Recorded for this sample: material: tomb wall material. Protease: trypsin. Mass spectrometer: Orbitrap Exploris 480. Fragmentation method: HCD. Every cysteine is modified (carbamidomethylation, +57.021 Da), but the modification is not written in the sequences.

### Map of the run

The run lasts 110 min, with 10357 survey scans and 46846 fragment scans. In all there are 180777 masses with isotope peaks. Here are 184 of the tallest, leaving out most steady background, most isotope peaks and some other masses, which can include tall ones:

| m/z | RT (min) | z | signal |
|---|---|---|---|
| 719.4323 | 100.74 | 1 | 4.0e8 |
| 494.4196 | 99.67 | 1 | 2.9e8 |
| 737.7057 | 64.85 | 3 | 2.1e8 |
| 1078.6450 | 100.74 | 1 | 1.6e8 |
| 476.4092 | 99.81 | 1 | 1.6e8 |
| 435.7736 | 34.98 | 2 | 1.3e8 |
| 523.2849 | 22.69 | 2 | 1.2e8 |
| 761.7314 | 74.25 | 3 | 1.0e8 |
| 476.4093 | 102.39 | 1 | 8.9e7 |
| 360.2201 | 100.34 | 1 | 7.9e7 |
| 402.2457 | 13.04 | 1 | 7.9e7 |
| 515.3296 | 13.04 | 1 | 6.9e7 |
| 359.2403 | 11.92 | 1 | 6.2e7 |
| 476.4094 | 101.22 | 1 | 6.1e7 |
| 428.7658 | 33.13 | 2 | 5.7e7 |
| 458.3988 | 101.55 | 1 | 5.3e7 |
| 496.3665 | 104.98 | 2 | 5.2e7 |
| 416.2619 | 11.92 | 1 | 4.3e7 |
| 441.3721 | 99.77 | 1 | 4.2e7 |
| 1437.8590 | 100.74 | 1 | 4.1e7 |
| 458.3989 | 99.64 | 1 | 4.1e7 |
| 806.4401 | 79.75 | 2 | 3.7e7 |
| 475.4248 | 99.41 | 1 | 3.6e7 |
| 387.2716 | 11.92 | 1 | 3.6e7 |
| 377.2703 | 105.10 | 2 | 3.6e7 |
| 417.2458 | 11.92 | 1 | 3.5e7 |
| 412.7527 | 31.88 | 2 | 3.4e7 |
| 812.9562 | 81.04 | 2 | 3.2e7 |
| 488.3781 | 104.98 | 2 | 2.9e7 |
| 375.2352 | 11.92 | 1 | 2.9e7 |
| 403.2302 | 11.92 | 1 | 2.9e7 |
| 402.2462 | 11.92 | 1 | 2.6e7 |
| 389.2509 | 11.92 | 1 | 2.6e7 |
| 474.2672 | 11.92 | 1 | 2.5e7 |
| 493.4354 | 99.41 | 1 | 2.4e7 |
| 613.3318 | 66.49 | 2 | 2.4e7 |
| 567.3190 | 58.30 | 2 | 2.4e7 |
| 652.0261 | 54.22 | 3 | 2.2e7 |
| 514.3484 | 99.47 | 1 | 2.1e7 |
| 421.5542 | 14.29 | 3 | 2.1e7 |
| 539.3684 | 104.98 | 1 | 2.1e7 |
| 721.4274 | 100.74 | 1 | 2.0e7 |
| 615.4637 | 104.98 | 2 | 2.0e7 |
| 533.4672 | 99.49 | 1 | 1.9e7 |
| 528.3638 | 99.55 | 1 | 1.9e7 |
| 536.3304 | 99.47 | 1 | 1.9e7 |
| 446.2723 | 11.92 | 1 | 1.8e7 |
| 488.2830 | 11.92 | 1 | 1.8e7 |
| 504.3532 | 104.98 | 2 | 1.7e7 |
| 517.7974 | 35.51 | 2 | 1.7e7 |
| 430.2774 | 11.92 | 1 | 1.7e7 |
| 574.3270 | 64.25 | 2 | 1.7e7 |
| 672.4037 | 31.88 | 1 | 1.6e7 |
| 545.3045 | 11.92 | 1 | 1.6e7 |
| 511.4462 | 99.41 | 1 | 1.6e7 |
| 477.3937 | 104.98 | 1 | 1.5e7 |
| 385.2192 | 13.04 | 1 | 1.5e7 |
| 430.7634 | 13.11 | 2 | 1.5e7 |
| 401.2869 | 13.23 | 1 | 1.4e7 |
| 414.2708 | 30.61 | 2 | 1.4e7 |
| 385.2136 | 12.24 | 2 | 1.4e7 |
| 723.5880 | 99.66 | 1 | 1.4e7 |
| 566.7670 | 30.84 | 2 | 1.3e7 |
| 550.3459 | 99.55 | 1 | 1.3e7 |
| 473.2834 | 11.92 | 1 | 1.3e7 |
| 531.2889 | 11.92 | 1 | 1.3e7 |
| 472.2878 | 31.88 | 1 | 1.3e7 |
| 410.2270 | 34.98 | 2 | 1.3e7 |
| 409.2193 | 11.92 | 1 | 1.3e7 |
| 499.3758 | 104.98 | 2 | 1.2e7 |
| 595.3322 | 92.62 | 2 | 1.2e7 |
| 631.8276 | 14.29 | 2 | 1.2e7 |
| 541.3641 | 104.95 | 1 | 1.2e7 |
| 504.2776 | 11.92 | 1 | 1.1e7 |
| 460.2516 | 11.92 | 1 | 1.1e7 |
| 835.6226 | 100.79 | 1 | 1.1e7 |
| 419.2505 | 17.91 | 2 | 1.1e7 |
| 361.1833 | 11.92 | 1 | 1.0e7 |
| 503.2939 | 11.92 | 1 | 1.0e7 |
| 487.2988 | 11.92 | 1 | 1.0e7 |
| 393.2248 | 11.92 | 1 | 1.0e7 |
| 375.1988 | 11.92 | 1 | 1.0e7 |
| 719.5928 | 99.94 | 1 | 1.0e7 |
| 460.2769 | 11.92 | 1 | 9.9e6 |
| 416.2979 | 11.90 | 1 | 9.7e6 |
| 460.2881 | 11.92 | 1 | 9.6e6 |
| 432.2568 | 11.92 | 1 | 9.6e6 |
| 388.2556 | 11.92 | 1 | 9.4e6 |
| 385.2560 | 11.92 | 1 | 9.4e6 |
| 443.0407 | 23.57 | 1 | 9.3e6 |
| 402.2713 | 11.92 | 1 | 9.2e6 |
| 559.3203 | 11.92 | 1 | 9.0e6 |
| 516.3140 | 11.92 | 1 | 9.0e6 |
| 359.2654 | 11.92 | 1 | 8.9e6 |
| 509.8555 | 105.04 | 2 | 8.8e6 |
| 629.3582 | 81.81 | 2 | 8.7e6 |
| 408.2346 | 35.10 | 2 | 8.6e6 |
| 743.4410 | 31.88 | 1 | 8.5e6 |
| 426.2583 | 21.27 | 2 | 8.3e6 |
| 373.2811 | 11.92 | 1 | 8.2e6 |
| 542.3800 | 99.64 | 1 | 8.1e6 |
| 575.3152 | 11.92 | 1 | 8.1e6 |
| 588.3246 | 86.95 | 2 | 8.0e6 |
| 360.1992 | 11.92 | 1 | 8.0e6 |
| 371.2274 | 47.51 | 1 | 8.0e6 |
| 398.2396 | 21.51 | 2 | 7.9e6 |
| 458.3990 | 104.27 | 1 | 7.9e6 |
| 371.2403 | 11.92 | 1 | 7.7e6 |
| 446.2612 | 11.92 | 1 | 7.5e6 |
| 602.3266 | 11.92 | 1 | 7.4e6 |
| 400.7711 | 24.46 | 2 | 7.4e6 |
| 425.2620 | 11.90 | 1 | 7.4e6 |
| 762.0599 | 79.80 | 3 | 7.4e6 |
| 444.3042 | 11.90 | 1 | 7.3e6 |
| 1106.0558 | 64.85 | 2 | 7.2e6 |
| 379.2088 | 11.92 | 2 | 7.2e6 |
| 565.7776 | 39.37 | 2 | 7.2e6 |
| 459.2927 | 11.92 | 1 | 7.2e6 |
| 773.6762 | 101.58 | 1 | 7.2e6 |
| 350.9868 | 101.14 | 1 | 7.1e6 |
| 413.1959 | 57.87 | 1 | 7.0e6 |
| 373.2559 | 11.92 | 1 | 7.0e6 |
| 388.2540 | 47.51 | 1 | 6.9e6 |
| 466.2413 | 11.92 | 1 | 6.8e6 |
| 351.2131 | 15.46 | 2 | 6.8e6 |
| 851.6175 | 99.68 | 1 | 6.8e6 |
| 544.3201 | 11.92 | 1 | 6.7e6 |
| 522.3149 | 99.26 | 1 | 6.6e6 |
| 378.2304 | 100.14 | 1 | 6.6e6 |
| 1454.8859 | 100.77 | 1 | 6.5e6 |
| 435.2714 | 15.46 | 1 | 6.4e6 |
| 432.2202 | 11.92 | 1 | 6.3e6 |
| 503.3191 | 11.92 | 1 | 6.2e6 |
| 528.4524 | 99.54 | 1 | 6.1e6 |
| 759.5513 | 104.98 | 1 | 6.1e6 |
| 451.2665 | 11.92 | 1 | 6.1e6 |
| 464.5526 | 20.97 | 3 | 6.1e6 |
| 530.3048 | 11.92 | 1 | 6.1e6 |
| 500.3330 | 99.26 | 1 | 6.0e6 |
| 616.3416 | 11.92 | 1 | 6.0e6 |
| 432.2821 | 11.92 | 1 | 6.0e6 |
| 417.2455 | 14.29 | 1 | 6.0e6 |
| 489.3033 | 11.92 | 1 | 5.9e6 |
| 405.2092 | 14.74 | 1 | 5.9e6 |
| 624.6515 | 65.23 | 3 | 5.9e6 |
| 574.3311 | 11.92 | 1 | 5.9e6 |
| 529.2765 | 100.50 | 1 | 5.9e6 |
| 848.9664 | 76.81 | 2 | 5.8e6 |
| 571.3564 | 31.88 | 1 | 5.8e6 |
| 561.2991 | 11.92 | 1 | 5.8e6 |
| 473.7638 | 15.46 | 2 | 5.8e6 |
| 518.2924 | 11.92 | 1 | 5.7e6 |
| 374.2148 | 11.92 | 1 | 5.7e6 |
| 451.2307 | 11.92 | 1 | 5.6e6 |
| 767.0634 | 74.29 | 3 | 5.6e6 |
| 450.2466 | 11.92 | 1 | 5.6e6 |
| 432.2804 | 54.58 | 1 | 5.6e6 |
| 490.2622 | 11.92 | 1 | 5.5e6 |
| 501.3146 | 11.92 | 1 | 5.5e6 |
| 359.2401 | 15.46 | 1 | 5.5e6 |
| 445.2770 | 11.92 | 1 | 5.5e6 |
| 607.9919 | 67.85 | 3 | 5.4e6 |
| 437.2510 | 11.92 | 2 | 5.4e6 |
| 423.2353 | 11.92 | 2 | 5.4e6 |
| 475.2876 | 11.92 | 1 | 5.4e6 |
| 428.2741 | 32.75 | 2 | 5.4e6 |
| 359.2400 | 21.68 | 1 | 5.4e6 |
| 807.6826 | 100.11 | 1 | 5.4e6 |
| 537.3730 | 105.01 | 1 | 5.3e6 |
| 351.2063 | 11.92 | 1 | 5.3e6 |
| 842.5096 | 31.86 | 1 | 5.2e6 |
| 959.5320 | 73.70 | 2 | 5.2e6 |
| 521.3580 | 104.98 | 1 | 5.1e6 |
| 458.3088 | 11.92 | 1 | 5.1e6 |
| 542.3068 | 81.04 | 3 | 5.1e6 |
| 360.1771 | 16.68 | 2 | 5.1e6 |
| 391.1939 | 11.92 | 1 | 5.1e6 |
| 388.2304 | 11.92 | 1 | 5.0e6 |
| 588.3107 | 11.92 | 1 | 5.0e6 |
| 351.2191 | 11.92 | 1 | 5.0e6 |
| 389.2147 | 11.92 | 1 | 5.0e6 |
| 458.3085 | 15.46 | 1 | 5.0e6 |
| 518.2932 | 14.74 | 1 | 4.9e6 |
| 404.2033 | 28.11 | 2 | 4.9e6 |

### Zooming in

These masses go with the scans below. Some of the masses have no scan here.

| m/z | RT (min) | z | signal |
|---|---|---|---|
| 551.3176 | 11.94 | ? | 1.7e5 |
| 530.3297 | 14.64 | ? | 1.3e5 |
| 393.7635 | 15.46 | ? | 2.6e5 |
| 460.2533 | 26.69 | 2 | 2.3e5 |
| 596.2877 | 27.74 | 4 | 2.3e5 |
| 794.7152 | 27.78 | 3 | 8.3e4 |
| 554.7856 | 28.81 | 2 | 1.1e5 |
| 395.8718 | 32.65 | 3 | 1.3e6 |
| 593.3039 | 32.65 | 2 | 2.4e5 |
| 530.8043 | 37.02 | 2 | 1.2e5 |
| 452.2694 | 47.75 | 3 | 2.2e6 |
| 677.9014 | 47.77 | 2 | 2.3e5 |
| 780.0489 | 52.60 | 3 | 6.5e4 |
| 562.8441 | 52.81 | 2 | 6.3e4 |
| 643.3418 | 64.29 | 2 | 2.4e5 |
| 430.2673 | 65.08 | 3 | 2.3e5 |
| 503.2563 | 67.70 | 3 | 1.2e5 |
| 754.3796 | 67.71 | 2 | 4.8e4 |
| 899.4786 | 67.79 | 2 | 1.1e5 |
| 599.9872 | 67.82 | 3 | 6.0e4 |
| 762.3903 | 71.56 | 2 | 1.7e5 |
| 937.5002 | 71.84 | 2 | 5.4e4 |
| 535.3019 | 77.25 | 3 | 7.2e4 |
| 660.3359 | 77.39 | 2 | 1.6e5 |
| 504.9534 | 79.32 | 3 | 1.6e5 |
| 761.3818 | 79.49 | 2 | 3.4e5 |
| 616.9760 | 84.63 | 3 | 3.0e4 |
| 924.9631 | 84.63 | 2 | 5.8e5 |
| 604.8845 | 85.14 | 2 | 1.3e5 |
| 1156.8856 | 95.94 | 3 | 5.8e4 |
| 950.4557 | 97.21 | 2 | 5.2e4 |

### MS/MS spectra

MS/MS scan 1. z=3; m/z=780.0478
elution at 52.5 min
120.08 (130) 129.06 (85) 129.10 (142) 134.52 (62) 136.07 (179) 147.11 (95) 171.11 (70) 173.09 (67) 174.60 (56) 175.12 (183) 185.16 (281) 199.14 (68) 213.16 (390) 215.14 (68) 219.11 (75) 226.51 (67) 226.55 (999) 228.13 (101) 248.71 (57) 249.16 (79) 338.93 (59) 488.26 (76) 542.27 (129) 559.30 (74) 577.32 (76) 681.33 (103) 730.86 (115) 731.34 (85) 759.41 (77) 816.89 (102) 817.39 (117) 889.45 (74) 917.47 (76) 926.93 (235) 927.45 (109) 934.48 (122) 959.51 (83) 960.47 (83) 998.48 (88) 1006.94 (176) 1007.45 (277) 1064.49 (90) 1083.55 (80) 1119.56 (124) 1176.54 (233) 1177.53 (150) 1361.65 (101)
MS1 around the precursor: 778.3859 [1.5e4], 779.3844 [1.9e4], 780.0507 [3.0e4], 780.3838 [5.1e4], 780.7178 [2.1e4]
Annotated peaks:
136.07  immonium Y
175.12  y1+
185.16  a2+
213.16  b2+
488.26  y5+
542.27  y6-NH3+
559.30  y6+
681.33  y14++
730.86  y15++
759.41  y8+
816.89  y17++
817.39  y17++ isotope
926.93  y19++
959.51  y10+
1006.94  y20++
1176.54  y12+
1361.65  y14+
Proposed peptide: VLICGYGDVGKGCAESLAGQGAR - very strong

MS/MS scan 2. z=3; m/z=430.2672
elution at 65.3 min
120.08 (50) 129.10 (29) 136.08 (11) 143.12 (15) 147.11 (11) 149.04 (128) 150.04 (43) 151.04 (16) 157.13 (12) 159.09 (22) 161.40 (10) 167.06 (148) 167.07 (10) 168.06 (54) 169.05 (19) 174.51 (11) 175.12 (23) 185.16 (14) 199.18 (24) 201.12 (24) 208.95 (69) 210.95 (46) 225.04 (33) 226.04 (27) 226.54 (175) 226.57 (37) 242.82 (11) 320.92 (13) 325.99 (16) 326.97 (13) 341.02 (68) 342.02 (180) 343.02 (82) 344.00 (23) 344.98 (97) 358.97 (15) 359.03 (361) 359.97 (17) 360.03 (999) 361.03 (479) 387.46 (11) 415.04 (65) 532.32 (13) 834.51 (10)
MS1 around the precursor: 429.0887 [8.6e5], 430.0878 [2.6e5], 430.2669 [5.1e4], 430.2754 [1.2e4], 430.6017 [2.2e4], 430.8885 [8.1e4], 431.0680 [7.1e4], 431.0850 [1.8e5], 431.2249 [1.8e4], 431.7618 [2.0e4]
Annotated peaks: nothing assigned
Proposed peptide: no peptide assigned

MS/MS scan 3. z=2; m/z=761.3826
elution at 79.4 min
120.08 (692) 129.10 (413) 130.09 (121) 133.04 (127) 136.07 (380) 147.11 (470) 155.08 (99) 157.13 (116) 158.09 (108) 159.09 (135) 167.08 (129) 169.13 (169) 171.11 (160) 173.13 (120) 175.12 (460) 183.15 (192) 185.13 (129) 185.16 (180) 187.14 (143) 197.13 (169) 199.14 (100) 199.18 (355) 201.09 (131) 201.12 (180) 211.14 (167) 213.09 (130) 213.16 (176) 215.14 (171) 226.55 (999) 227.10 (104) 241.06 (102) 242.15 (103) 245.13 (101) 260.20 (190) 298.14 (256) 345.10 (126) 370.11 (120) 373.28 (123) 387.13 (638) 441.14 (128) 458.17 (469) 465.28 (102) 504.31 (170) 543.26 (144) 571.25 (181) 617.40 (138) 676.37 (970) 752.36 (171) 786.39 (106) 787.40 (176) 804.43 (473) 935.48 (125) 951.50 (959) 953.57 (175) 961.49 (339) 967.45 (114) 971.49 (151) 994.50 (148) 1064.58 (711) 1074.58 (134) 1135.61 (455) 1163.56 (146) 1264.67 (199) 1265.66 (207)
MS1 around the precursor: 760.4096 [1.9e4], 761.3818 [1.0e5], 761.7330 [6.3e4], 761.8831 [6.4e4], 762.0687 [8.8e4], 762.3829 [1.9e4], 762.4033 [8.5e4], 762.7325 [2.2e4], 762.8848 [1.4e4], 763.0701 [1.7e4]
Annotated peaks:
120.08  immonium F
133.04  a1+
157.13  internal AL-CO
158.09  y1-NH3+
171.11  internal LG
175.12  y1+
185.13  internal AL
201.09  internal EA
227.10  internal PE
298.14  internal PEA
387.13  b3+
458.17  b4+
571.25  b5+
676.37  y6+
752.36  precursor-H2O++
787.40  y7-NH3+
804.43  y7+
951.50  y8+
1064.58  y9+
1135.61  y10+
1264.67  y11+
1265.66  y11+ isotope
Proposed peptide: CPEALFQPSFLGR - very strong
Likely also present: IITHPNFNGNTLDNDIMLIK/3 at m/z 761.73, with y1+ 147.11, y2+ 260.20, y3+ 373.28, b4+ 465.28, y4+ 504.31, y5+ 617.40, y9+ 1074.58

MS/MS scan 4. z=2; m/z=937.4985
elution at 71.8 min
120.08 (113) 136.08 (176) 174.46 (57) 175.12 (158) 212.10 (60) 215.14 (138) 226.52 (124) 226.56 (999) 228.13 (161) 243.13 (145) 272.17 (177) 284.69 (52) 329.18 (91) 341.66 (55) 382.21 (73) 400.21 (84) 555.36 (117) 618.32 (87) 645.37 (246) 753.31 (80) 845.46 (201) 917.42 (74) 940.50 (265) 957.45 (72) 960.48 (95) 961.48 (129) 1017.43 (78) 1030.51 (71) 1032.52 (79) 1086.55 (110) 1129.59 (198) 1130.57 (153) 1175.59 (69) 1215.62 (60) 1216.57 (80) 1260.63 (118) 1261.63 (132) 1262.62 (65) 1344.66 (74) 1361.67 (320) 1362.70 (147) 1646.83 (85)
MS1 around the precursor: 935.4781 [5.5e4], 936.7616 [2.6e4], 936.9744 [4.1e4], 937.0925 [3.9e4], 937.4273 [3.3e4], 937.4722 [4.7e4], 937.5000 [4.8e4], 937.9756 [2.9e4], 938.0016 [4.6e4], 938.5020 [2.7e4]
Annotated peaks:
136.08  immonium Y
175.12  y1+
228.13  b2+
272.17  y2+
329.18  b3+
382.21  b4-H2O+
400.21  b4+
645.37  y5+
845.46  y7+
1129.59  y10+
1260.63  y11+
1261.63  y11+ isotope
1344.66  y12-NH3+
1361.67  y12+
1646.83  y15+
Proposed peptide: VQTAITMGQVAEPYIPR - very strong

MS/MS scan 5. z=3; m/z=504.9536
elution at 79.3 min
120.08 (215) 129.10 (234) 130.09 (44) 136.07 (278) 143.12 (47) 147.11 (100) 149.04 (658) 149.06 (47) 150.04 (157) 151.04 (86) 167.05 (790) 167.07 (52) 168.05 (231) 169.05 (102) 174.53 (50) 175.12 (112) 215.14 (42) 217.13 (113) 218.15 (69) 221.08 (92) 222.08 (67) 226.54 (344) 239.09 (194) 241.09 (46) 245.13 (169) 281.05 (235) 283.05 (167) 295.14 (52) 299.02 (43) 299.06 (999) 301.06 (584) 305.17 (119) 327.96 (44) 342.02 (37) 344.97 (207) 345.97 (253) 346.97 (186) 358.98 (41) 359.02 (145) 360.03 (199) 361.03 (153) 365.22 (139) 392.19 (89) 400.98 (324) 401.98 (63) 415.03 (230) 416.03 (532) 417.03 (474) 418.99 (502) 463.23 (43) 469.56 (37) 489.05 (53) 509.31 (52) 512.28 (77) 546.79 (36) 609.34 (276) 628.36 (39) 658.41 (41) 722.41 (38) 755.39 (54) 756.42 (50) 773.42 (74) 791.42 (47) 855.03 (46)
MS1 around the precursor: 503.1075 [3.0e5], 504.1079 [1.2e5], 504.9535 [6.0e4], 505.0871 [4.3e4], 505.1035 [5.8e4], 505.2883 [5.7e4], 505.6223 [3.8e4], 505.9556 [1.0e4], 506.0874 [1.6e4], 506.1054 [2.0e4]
Annotated peaks:
120.08  immonium F
129.10  y1-H2O+
130.09  y1-NH3+
136.07  immonium Y
147.11  y1+
218.15  y2+
305.17  y5++
365.22  y3+
512.28  y4+
609.34  y5+
628.36  b6+
722.41  y6+
773.42  b7-H2O+
791.42  b7+
Proposed peptide: EGVKLTYLPFFAK - strong

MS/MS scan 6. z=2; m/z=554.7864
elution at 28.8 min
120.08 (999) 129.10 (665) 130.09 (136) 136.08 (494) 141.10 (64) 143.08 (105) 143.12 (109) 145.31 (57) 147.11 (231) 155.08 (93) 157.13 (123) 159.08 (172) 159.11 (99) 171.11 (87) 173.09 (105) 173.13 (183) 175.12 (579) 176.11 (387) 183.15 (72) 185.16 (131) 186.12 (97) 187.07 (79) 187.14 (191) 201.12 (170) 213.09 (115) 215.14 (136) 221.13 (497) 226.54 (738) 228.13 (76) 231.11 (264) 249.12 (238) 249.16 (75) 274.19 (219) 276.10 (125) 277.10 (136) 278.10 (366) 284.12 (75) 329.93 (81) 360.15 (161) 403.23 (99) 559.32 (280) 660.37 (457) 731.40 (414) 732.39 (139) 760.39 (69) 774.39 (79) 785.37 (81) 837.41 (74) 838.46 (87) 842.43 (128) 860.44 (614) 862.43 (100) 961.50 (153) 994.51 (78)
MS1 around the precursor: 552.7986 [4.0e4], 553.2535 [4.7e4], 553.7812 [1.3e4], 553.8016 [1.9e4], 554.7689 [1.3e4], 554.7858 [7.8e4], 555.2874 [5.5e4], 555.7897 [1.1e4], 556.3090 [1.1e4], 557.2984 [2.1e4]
Annotated peaks:
120.08  immonium F
155.08  internal AT-H2O
159.08  internal TG
173.09  internal AT
175.12  y1+
221.13  a2+
231.11  b2-H2O+
249.12  b2+
274.19  y2+
360.15  b3-H2O+
403.23  y3+
559.32  y5+
660.37  y6+
731.40  y7+
842.43  y8-H2O+
860.44  y8+
961.50  y9+
Proposed peptide: FTEATGVEVR - very strong

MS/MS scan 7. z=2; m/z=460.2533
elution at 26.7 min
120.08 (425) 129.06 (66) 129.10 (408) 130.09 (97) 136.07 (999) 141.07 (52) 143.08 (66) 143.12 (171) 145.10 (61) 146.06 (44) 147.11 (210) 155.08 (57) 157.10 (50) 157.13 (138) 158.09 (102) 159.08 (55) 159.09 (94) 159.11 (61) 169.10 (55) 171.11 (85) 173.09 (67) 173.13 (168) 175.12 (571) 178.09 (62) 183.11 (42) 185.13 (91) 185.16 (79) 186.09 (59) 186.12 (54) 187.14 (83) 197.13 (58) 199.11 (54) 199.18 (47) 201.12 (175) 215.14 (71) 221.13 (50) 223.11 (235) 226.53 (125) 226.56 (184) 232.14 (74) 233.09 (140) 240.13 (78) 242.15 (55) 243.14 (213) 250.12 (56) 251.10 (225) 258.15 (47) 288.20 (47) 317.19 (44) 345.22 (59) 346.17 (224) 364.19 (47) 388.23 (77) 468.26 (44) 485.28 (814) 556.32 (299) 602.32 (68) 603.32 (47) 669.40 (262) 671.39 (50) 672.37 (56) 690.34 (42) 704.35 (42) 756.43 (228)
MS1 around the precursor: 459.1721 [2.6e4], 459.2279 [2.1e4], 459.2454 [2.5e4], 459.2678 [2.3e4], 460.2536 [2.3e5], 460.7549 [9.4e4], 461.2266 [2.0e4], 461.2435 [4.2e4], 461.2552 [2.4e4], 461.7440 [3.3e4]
Annotated peaks:
136.07  immonium Y
143.08  internal AA
157.13  internal LA-CO
158.09  y1-NH3+
169.10  internal AP
173.13  internal SL-CO
175.12  y1+
183.11  internal SL-H2O
185.13  internal LA
201.12  internal SL
223.11  a2+
233.09  b2-H2O+
240.13  internal APA
243.14  y5++
251.10  b2+
317.19  y3+
346.17  b3-H2O+
364.19  b3+
388.23  y4+
468.26  y5-NH3+
485.28  y5+
556.32  y6+
603.32  b6+
669.40  y7+
756.43  y8+
Proposed peptide: YSLAPAAAR - very strong

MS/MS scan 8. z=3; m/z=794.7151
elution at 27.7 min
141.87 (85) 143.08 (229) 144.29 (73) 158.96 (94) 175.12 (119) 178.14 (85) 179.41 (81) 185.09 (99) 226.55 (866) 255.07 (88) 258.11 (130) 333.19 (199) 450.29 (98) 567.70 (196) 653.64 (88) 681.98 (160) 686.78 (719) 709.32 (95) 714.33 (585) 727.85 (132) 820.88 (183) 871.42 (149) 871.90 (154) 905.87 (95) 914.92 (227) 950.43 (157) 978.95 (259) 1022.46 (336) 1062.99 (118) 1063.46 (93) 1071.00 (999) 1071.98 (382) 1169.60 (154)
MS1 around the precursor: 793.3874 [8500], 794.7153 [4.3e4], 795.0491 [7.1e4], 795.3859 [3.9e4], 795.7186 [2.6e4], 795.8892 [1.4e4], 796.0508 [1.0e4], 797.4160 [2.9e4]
Annotated peaks:
143.08  b2+
175.12  y1+
333.19  y3+
714.33  y21+++
727.85  y13++
820.88  y15++
914.92  y17++
950.43  y18++
978.95  y19++
1022.46  y20++
1071.00  y21++
Proposed peptide: AAVPSGASTGEHEAVELRDGDSAR - strong

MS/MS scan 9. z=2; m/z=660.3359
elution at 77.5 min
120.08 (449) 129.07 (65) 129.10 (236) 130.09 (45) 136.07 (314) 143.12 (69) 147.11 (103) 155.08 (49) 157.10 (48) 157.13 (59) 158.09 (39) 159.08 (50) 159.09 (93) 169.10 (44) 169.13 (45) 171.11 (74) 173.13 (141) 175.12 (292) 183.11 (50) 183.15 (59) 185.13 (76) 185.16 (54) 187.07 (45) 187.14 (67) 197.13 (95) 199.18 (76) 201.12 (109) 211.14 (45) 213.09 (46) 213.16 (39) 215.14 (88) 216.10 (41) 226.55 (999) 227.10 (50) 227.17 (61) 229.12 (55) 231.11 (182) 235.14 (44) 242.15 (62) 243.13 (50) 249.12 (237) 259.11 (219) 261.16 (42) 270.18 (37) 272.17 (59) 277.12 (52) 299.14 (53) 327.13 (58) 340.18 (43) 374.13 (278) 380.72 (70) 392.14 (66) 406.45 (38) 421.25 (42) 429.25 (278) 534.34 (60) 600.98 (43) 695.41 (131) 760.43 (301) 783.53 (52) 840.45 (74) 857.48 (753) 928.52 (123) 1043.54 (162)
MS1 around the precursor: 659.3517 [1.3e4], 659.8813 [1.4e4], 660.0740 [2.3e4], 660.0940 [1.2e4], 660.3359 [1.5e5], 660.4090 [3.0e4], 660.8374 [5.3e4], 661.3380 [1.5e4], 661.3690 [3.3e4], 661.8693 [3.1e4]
Annotated peaks:
120.08  immonium F
158.09  y1-NH3+
159.08  internal DA-CO
169.10  internal AP
175.12  y1+
185.16  internal LV-CO
187.07  internal DA
213.16  internal LV
215.14  internal EL-CO
227.10  internal PE
243.13  internal EL
249.12  a2+
259.11  b2-H2O+
277.12  b2+
340.18  internal PEL
374.13  b3-H2O+
380.72  y6++
392.14  b3+
421.25  y3+
429.25  y7++
534.34  y4+
760.43  y6+
840.45  y7-NH3+
857.48  y7+
928.52  y8+
1043.54  y9+
Proposed peptide: EFDAPPELVFR - very strong

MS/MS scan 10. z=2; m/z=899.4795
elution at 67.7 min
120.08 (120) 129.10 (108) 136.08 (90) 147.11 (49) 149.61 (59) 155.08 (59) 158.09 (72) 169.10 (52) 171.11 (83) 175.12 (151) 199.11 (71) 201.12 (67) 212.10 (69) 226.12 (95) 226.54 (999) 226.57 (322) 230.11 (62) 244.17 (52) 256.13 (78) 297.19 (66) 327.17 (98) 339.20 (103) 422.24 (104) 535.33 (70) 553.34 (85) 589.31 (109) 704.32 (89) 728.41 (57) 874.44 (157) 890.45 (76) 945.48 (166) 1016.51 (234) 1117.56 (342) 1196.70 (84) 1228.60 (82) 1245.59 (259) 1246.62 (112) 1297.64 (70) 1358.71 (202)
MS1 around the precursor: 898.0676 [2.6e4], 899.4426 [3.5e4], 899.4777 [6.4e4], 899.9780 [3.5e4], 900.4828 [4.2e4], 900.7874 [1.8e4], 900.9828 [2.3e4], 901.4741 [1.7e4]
Annotated peaks:
155.08  internal PG
158.09  y1-NH3+
171.11  a2+
175.12  y1+
199.11  b2+
212.10  internal QT-H2O
226.12  internal PGA
230.11  internal QT
256.13  b3+
327.17  b4+
339.20  internal PGAL
422.24  b5-H2O+
535.33  b6-H2O+
553.34  b6+
589.31  y6+
704.32  y7+
874.44  y9+
945.48  y10+
1016.51  y11+
1117.56  y12+
1228.60  y13-NH3+
1358.71  y14+
Proposed peptide: TPGALLQTAAGLDNVSGGR - very strong

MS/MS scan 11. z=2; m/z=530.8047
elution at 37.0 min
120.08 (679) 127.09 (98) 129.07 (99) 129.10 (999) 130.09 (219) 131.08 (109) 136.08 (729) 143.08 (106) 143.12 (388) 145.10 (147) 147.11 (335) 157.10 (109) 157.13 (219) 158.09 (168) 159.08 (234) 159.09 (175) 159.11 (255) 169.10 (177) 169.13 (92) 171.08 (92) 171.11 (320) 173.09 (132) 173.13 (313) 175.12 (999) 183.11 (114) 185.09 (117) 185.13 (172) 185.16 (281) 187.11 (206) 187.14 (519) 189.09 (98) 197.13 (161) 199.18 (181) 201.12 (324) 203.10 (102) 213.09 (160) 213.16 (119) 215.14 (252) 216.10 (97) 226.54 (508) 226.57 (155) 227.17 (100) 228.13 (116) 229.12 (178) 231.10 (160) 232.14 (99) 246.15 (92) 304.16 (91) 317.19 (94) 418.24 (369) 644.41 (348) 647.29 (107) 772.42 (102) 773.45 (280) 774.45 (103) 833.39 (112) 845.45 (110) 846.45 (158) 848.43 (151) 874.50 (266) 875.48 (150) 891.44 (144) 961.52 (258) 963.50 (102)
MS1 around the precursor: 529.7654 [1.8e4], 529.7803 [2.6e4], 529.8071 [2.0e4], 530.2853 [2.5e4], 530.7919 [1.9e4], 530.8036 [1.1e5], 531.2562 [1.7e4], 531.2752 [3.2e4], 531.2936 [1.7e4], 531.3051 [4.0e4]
Annotated peaks:
158.09  y1-NH3+
159.11  a2+
169.10  b2-H2O+
175.12  y1+
187.11  b2+
246.15  y2+
317.19  y3+
418.24  y4+
644.41  y6+
773.45  y7+
874.50  y8+
961.52  y9+
Proposed peptide: VSTELLTAAR - very strong

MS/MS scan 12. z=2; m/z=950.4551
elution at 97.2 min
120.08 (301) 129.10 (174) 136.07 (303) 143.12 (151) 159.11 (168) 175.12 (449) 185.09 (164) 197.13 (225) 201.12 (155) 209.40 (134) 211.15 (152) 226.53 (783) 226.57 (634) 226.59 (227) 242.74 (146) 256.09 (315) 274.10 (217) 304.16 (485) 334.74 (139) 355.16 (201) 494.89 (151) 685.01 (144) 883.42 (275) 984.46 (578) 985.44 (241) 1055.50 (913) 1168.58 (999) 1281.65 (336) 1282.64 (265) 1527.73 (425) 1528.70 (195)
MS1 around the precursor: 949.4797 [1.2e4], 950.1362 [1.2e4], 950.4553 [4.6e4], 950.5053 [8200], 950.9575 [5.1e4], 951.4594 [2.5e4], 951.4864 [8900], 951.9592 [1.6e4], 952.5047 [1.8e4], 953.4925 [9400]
Annotated peaks:
136.07  immonium Y
175.12  y1+
201.12  internal TV
256.09  b3-H2O+
274.10  b3+
304.16  y2+
355.16  b4-H2O+
883.42  y7+
984.46  y8+
1055.50  y9+
1168.58  y10+
1281.65  y11+
1527.73  y13+
Proposed peptide: DGTVDMILATYSITDER - very strong

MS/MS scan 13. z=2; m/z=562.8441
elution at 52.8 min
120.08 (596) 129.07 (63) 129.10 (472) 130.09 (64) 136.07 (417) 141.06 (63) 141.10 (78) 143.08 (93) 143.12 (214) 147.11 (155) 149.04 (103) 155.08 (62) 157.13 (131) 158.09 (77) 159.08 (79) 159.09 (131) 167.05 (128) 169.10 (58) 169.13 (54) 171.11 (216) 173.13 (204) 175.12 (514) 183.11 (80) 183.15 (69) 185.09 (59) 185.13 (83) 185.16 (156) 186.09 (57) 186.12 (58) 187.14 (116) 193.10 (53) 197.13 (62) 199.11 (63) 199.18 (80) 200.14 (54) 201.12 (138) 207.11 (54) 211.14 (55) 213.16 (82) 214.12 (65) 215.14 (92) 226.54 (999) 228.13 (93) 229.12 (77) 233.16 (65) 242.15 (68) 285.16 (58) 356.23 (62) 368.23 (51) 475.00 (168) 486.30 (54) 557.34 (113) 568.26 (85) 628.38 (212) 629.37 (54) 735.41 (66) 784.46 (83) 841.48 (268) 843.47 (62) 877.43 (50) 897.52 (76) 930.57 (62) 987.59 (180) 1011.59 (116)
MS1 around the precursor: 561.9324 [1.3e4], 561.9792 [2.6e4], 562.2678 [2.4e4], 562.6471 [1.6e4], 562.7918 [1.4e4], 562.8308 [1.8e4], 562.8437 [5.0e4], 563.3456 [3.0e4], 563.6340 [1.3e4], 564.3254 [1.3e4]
Annotated peaks:
143.12  a2+
158.09  y1-NH3+
171.11  b2+
175.12  y1+
214.12  internal GGV
228.13  internal GLG
242.15  internal VAA
285.16  internal GLGG
368.23  y3-NH3+
486.30  y4+
557.34  y5+
628.38  y6+
784.46  y8+
841.48  y9+
1011.59  y11+
Proposed peptide: IGLGGVAATPIR - weak; IGLGGVAATPLR - weak
I/L variants: identical fragment masses.

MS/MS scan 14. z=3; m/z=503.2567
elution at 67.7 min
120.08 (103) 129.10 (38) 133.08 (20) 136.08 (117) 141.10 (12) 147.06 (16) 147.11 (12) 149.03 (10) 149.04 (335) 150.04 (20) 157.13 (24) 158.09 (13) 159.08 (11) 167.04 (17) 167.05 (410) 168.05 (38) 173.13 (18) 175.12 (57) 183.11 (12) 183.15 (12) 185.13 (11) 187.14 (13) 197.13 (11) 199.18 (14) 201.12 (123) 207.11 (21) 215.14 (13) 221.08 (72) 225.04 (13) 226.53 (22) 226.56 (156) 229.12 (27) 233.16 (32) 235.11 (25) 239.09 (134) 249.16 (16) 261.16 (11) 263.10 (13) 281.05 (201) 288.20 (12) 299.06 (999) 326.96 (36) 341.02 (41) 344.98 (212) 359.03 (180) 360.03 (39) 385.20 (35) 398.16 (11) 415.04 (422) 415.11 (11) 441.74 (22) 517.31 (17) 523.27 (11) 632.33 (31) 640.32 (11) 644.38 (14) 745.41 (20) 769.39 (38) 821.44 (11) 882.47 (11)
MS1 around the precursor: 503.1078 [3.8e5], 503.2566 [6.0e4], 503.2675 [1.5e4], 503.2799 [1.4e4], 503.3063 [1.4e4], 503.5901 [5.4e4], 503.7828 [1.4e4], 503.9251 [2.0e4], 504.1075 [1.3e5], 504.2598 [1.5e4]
Annotated peaks:
136.08  immonium Y
158.09  y1-NH3+
175.12  y1+
201.12  a2+
229.12  b2+
288.20  y2+
385.20  y6++
441.74  y7++
517.31  y4+
523.27  y8++
632.33  y5+
640.32  y10++
769.39  y6+
882.47  y7+
Proposed peptide: DLYAYLHDQTLR - strong

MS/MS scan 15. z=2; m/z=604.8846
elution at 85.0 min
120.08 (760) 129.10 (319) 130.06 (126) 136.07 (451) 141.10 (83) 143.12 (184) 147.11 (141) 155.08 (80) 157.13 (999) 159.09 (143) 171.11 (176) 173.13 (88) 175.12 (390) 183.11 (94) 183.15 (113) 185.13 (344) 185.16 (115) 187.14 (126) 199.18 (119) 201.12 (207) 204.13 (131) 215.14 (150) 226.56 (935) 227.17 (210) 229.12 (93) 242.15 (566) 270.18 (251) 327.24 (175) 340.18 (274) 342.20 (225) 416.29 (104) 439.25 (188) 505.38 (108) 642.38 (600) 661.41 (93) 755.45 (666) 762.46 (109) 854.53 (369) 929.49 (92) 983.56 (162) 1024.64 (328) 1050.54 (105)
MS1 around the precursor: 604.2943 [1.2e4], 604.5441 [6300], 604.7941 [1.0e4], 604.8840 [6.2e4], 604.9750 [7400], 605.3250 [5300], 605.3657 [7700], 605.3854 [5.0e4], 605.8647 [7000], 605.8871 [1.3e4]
Annotated peaks:
129.10  y1-H2O+
147.11  y1+
157.13  a2+
185.13  b2+
204.13  y2+
242.15  b3+
270.18  internal GLV
340.18  internal IPE
342.20  internal ELV
416.29  y4+
439.25  internal VIPE
642.38  y6+
854.53  y8+
1024.64  y10+
Proposed peptide: ALGLVIPELVGK - very strong

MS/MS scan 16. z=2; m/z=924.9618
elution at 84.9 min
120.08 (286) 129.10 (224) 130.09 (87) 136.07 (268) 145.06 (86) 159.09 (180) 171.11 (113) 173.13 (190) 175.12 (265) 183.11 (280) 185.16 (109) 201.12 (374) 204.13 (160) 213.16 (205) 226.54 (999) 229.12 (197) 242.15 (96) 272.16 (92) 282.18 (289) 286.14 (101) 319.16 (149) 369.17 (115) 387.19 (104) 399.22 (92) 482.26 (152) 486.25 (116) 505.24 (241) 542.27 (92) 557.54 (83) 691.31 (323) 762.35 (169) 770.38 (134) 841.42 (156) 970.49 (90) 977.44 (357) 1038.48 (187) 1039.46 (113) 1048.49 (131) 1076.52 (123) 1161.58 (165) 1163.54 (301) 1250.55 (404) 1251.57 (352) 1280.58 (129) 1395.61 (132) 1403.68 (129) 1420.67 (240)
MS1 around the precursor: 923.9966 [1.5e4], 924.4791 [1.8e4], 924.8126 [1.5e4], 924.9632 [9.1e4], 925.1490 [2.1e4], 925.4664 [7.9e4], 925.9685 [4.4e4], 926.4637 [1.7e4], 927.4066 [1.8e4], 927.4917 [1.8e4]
Annotated peaks:
129.10  y1-H2O+
130.09  y1-NH3+
159.09  immonium W
173.13  a2+
183.11  b2-H2O+
201.12  b2+
204.13  y2+
282.18  b3-H2O+
286.14  internal VEG
319.16  y3+
387.19  internal TVEG
399.22  internal VEGL
486.25  b5+
505.24  y4+
691.31  y5+
762.35  y6+
977.44  y8+
1076.52  y9+
1163.54  y10+
1250.55  y11+
1420.67  y13+
Proposed peptide: VTVEGLSSVSQAWWDGK - very strong

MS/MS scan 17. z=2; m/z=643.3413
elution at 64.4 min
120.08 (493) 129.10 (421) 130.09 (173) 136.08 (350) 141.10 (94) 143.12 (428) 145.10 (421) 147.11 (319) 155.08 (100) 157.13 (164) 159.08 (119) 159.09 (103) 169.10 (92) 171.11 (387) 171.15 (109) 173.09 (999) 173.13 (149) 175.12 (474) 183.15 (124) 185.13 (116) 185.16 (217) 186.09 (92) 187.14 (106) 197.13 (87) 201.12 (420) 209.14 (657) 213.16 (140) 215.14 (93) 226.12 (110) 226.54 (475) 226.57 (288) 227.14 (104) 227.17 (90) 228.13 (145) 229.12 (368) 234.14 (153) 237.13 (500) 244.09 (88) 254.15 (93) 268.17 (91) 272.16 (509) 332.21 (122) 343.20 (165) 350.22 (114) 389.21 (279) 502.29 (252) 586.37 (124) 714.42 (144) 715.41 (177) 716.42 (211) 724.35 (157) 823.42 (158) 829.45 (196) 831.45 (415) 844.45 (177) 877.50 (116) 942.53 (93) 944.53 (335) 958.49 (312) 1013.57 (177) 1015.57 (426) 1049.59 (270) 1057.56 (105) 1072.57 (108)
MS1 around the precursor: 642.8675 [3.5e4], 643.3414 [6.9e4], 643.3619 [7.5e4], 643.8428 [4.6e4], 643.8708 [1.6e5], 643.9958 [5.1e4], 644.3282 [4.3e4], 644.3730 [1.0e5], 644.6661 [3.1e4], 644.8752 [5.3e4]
Annotated peaks:
175.12  y1+
201.12  a2+
229.12  b2+
586.37  y5+
715.41  y6+
844.45  y7+
958.49  y8+
1057.56  y9+
Proposed peptide: DLVNEELAQVR - strong
Likely also present: HVLIVFDDLSK/2 at m/z 643.36, with y1+ 147.11, y2+ 234.14, b2+ 237.13, b3+ 350.22, y6+ 724.35, y7+ 823.42, y9+ 1049.59

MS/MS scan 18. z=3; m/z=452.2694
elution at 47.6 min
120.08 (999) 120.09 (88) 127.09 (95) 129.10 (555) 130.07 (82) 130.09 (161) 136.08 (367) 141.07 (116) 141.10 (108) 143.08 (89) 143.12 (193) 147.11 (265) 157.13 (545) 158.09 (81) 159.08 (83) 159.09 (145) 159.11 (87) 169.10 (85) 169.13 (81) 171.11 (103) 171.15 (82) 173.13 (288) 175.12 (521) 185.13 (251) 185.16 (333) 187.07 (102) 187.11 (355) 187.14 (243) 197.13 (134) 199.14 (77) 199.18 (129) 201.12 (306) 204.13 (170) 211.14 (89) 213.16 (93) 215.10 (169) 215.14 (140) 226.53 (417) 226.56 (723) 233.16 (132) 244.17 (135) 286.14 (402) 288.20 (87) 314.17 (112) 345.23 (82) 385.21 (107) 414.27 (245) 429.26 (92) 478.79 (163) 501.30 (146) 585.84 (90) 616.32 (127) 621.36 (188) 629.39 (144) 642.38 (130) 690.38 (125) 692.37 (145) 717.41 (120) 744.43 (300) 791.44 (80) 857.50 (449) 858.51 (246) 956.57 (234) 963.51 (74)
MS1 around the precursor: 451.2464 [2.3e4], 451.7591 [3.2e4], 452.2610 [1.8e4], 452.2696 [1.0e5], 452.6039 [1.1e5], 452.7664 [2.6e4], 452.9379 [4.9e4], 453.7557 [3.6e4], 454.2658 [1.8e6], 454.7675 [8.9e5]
Annotated peaks:
129.10  y1-H2O+
130.09  y1-NH3+
147.11  y1+
157.13  a2+
159.11  y3++
185.13  b2+
187.11  y2-NH3+
204.13  y2+
286.14  internal ADV
314.17  internal DVV
385.21  internal ADVV
414.27  y4+
429.26  y8++
478.79  y9++
501.30  y5+
585.84  y11++
621.36  y12++
629.39  y6+
744.43  y7+
857.50  y8+
956.57  y9+
Proposed peptide: IADVVLDKSPLGK - very strong

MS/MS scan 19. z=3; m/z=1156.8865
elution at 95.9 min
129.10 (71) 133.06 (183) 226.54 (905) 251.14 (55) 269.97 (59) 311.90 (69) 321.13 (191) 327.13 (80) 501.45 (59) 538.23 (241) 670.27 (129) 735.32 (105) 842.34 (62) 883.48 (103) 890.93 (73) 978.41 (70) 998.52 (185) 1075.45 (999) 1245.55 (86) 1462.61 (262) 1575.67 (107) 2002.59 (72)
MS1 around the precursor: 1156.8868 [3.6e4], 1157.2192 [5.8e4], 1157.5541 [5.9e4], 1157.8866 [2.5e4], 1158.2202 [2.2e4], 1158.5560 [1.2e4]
Annotated peaks:
327.13  internal DPN
538.23  y11++
735.32  y7+
883.48  b9+
890.93  b17++
978.41  y10+
998.52  b10+
1075.45  y11+
1245.55  y13+
1462.61  y15+
1575.67  y16+
Proposed peptide: EAVGKVEGLDPNDIDDLLLGCGLPGGESGNNMGR - strong

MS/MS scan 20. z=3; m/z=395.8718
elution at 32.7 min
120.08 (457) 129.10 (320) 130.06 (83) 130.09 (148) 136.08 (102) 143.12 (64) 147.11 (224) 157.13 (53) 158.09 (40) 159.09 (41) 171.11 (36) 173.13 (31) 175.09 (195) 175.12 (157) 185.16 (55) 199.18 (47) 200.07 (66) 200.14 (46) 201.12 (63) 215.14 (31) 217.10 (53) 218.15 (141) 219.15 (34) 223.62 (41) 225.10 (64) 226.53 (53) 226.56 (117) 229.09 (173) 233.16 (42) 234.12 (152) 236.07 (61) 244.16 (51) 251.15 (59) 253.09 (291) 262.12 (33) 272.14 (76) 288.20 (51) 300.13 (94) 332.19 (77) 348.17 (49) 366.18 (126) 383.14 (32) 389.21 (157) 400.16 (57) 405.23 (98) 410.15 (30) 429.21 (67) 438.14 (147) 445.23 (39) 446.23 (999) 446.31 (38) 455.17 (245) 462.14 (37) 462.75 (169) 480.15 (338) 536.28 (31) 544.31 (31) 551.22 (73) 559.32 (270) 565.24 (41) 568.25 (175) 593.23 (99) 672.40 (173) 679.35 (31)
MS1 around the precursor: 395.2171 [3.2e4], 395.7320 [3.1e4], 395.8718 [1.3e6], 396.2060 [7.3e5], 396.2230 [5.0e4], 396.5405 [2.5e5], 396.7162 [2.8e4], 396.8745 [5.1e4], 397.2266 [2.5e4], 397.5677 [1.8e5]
Annotated peaks:
120.08  immonium F
129.10  y1-H2O+
130.09  y1-NH3+
143.12  internal LG-CO
147.11  y1+
171.11  internal LG
200.14  y2-H2O+
201.12  y2-NH3+
218.15  y2+
223.62  y5++
225.10  internal DH-CO
229.09  internal GGN
234.12  a2+
251.15  internal HL
253.09  internal DH
262.12  b2+
300.13  internal GGNA
332.19  y3+
366.18  internal DHL
389.21  y4+
400.16  internal FDH
405.23  y8++
429.21  y5-NH3+
446.23  y5+
462.75  y9++
536.28  y10++
559.32  y6+
672.40  y7+
Proposed peptide: NFDHLLGGNAK - very strong

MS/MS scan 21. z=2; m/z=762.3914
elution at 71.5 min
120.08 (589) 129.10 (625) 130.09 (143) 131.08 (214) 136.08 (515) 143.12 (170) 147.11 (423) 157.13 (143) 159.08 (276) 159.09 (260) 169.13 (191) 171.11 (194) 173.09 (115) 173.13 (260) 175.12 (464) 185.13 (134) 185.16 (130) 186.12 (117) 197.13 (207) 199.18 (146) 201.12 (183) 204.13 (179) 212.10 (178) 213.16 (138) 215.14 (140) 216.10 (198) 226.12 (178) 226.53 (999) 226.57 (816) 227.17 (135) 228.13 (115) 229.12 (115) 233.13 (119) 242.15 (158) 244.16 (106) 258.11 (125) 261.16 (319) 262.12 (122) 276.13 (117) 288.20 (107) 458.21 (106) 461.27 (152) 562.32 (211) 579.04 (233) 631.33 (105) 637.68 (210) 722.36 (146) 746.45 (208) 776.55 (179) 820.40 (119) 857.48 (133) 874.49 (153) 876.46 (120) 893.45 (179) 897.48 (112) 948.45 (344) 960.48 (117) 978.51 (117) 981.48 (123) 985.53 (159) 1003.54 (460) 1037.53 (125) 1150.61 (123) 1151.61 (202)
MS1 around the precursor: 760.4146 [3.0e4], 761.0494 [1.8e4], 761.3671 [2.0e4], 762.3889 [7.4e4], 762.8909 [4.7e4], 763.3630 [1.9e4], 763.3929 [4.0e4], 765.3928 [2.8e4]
Annotated peaks:
120.08  immonium F
129.10  y1-H2O+
130.09  y1-NH3+
131.08  a2+
147.11  y1+
159.08  b2+
186.12  y2-H2O+
204.13  y2+
228.13  internal LGG
261.16  y3+
461.27  y5+
562.32  y6+
746.45  y8+
857.48  y9-NH3+
874.49  y9+
985.53  y10-H2O+
1003.54  y10+
1150.61  y11+
Proposed peptide: SATNFEQALTSLGGK - very strong

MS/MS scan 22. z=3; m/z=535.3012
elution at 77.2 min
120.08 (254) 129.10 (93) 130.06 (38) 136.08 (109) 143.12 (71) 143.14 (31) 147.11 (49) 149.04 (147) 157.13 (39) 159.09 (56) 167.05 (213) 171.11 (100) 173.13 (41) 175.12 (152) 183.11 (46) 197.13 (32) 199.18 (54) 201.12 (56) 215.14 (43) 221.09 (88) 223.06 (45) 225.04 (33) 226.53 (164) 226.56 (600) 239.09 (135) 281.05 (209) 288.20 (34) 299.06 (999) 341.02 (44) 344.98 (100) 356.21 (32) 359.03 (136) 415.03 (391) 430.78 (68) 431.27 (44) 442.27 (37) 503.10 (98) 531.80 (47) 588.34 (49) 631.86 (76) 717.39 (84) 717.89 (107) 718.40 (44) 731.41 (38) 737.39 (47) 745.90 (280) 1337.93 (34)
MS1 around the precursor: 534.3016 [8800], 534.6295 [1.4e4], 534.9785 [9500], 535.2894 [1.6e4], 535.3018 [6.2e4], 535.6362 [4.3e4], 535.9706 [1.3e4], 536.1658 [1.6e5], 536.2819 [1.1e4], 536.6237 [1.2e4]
Annotated peaks:
120.08  immonium F
143.12  a2+
171.11  b2+
175.12  y1+
430.78  y7++
531.80  y9++
588.34  y10++
631.86  y11++
717.39  y13++
717.89  y13++ isotope
737.39  y14-NH3++
745.90  y14++
Proposed peptide: LGGNSLSDLLVFGRR - very strong

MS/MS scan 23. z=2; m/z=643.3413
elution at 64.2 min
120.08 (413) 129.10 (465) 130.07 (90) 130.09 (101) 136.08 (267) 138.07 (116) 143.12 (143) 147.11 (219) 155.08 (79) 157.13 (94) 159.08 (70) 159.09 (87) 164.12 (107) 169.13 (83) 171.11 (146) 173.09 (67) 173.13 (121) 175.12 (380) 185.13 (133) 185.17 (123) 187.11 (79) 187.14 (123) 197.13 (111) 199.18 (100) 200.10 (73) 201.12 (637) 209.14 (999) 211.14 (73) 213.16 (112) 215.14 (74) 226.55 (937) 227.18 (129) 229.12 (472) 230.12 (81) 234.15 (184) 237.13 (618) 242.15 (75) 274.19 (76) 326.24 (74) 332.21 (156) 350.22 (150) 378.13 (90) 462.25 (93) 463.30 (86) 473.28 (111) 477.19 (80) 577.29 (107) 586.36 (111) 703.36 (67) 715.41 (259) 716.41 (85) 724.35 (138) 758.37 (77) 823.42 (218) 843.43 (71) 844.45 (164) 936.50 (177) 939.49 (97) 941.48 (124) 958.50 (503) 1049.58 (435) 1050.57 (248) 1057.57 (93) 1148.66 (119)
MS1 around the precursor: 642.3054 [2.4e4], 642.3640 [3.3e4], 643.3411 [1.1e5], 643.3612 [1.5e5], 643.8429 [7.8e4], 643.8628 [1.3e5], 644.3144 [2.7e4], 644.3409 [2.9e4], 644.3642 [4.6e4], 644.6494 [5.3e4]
Same precursor as scan 17 and at about the same time. Recurring here: scan 17's b2+, y1+, y5+, y6+, y7+, y8+ and y9+.
Annotated peaks:
175.12  y1+
201.12  a2+
229.12  b2+
274.19  y2+
473.28  y4+
586.36  y5+
715.41  y6+
844.45  y7+
941.48  y8-NH3+
958.50  y8+
1057.57  y9+
Proposed peptide: DLVNEELAQVR - very strong
Likely also present: HVLIVFDDLSK/2 at m/z 643.36, with y1+ 147.11, y2+ 234.15, b2+ 237.13, b3+ 350.22, y4+ 462.25, b4+ 463.30, y5+ 577.29, y6+ 724.35, y7+ 823.42, y8+ 936.50, b8+ 939.49, y9+ 1049.58, y10+ 1148.66

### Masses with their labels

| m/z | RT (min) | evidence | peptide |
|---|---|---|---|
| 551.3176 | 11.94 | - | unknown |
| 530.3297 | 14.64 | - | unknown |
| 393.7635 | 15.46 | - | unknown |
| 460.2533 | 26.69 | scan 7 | YSLAPAAAR |
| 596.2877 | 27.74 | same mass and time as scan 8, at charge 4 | AAVPSGASTGEHEAVELRDGDSAR |
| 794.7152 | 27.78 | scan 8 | AAVPSGASTGEHEAVELRDGDSAR |
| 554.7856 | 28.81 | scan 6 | FTEATGVEVR |
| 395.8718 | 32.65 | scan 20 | NFDHLLGGNAK |
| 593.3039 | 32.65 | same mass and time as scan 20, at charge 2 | NFDHLLGGNAK |
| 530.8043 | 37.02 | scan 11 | VSTELLTAAR |
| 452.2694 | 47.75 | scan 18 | IADVVLDKSPLGK |
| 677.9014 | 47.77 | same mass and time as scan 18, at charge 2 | IADVVLDKSPLGK |
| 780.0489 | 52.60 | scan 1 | VLICGYGDVGKGCAESLAGQGAR |
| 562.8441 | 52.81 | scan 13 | IGLGGVAATPIR (I or L uncertain) |
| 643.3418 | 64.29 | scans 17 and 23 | DLVNEELAQVR |
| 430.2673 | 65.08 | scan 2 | unknown |
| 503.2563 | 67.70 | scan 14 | DLYAYLHDQTLR |
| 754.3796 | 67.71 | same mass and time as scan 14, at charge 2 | DLYAYLHDQTLR |
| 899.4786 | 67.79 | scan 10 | TPGALLQTAAGLDNVSGGR |
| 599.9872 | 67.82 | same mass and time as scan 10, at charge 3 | TPGALLQTAAGLDNVSGGR |
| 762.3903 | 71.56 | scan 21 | SATNFEQALTSLGGK |
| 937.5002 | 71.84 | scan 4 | VQTAITMGQVAEPYIPR |
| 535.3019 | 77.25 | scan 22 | LGGNSLSDLLVFGRR |
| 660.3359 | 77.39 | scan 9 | EFDAPPELVFR |
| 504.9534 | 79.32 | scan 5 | EGVKLTYLPFFAK |
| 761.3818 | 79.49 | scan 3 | CPEALFQPSFLGR |
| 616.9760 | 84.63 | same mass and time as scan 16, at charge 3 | VTVEGLSSVSQAWWDGK |
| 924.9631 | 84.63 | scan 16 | VTVEGLSSVSQAWWDGK |
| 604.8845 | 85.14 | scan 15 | ALGLVIPELVGK |
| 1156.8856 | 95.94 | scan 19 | EAVGKVEGLDPNDIDDLLLGCGLPGGESGNNMGR |
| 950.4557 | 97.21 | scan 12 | DGTVDMILATYSITDER |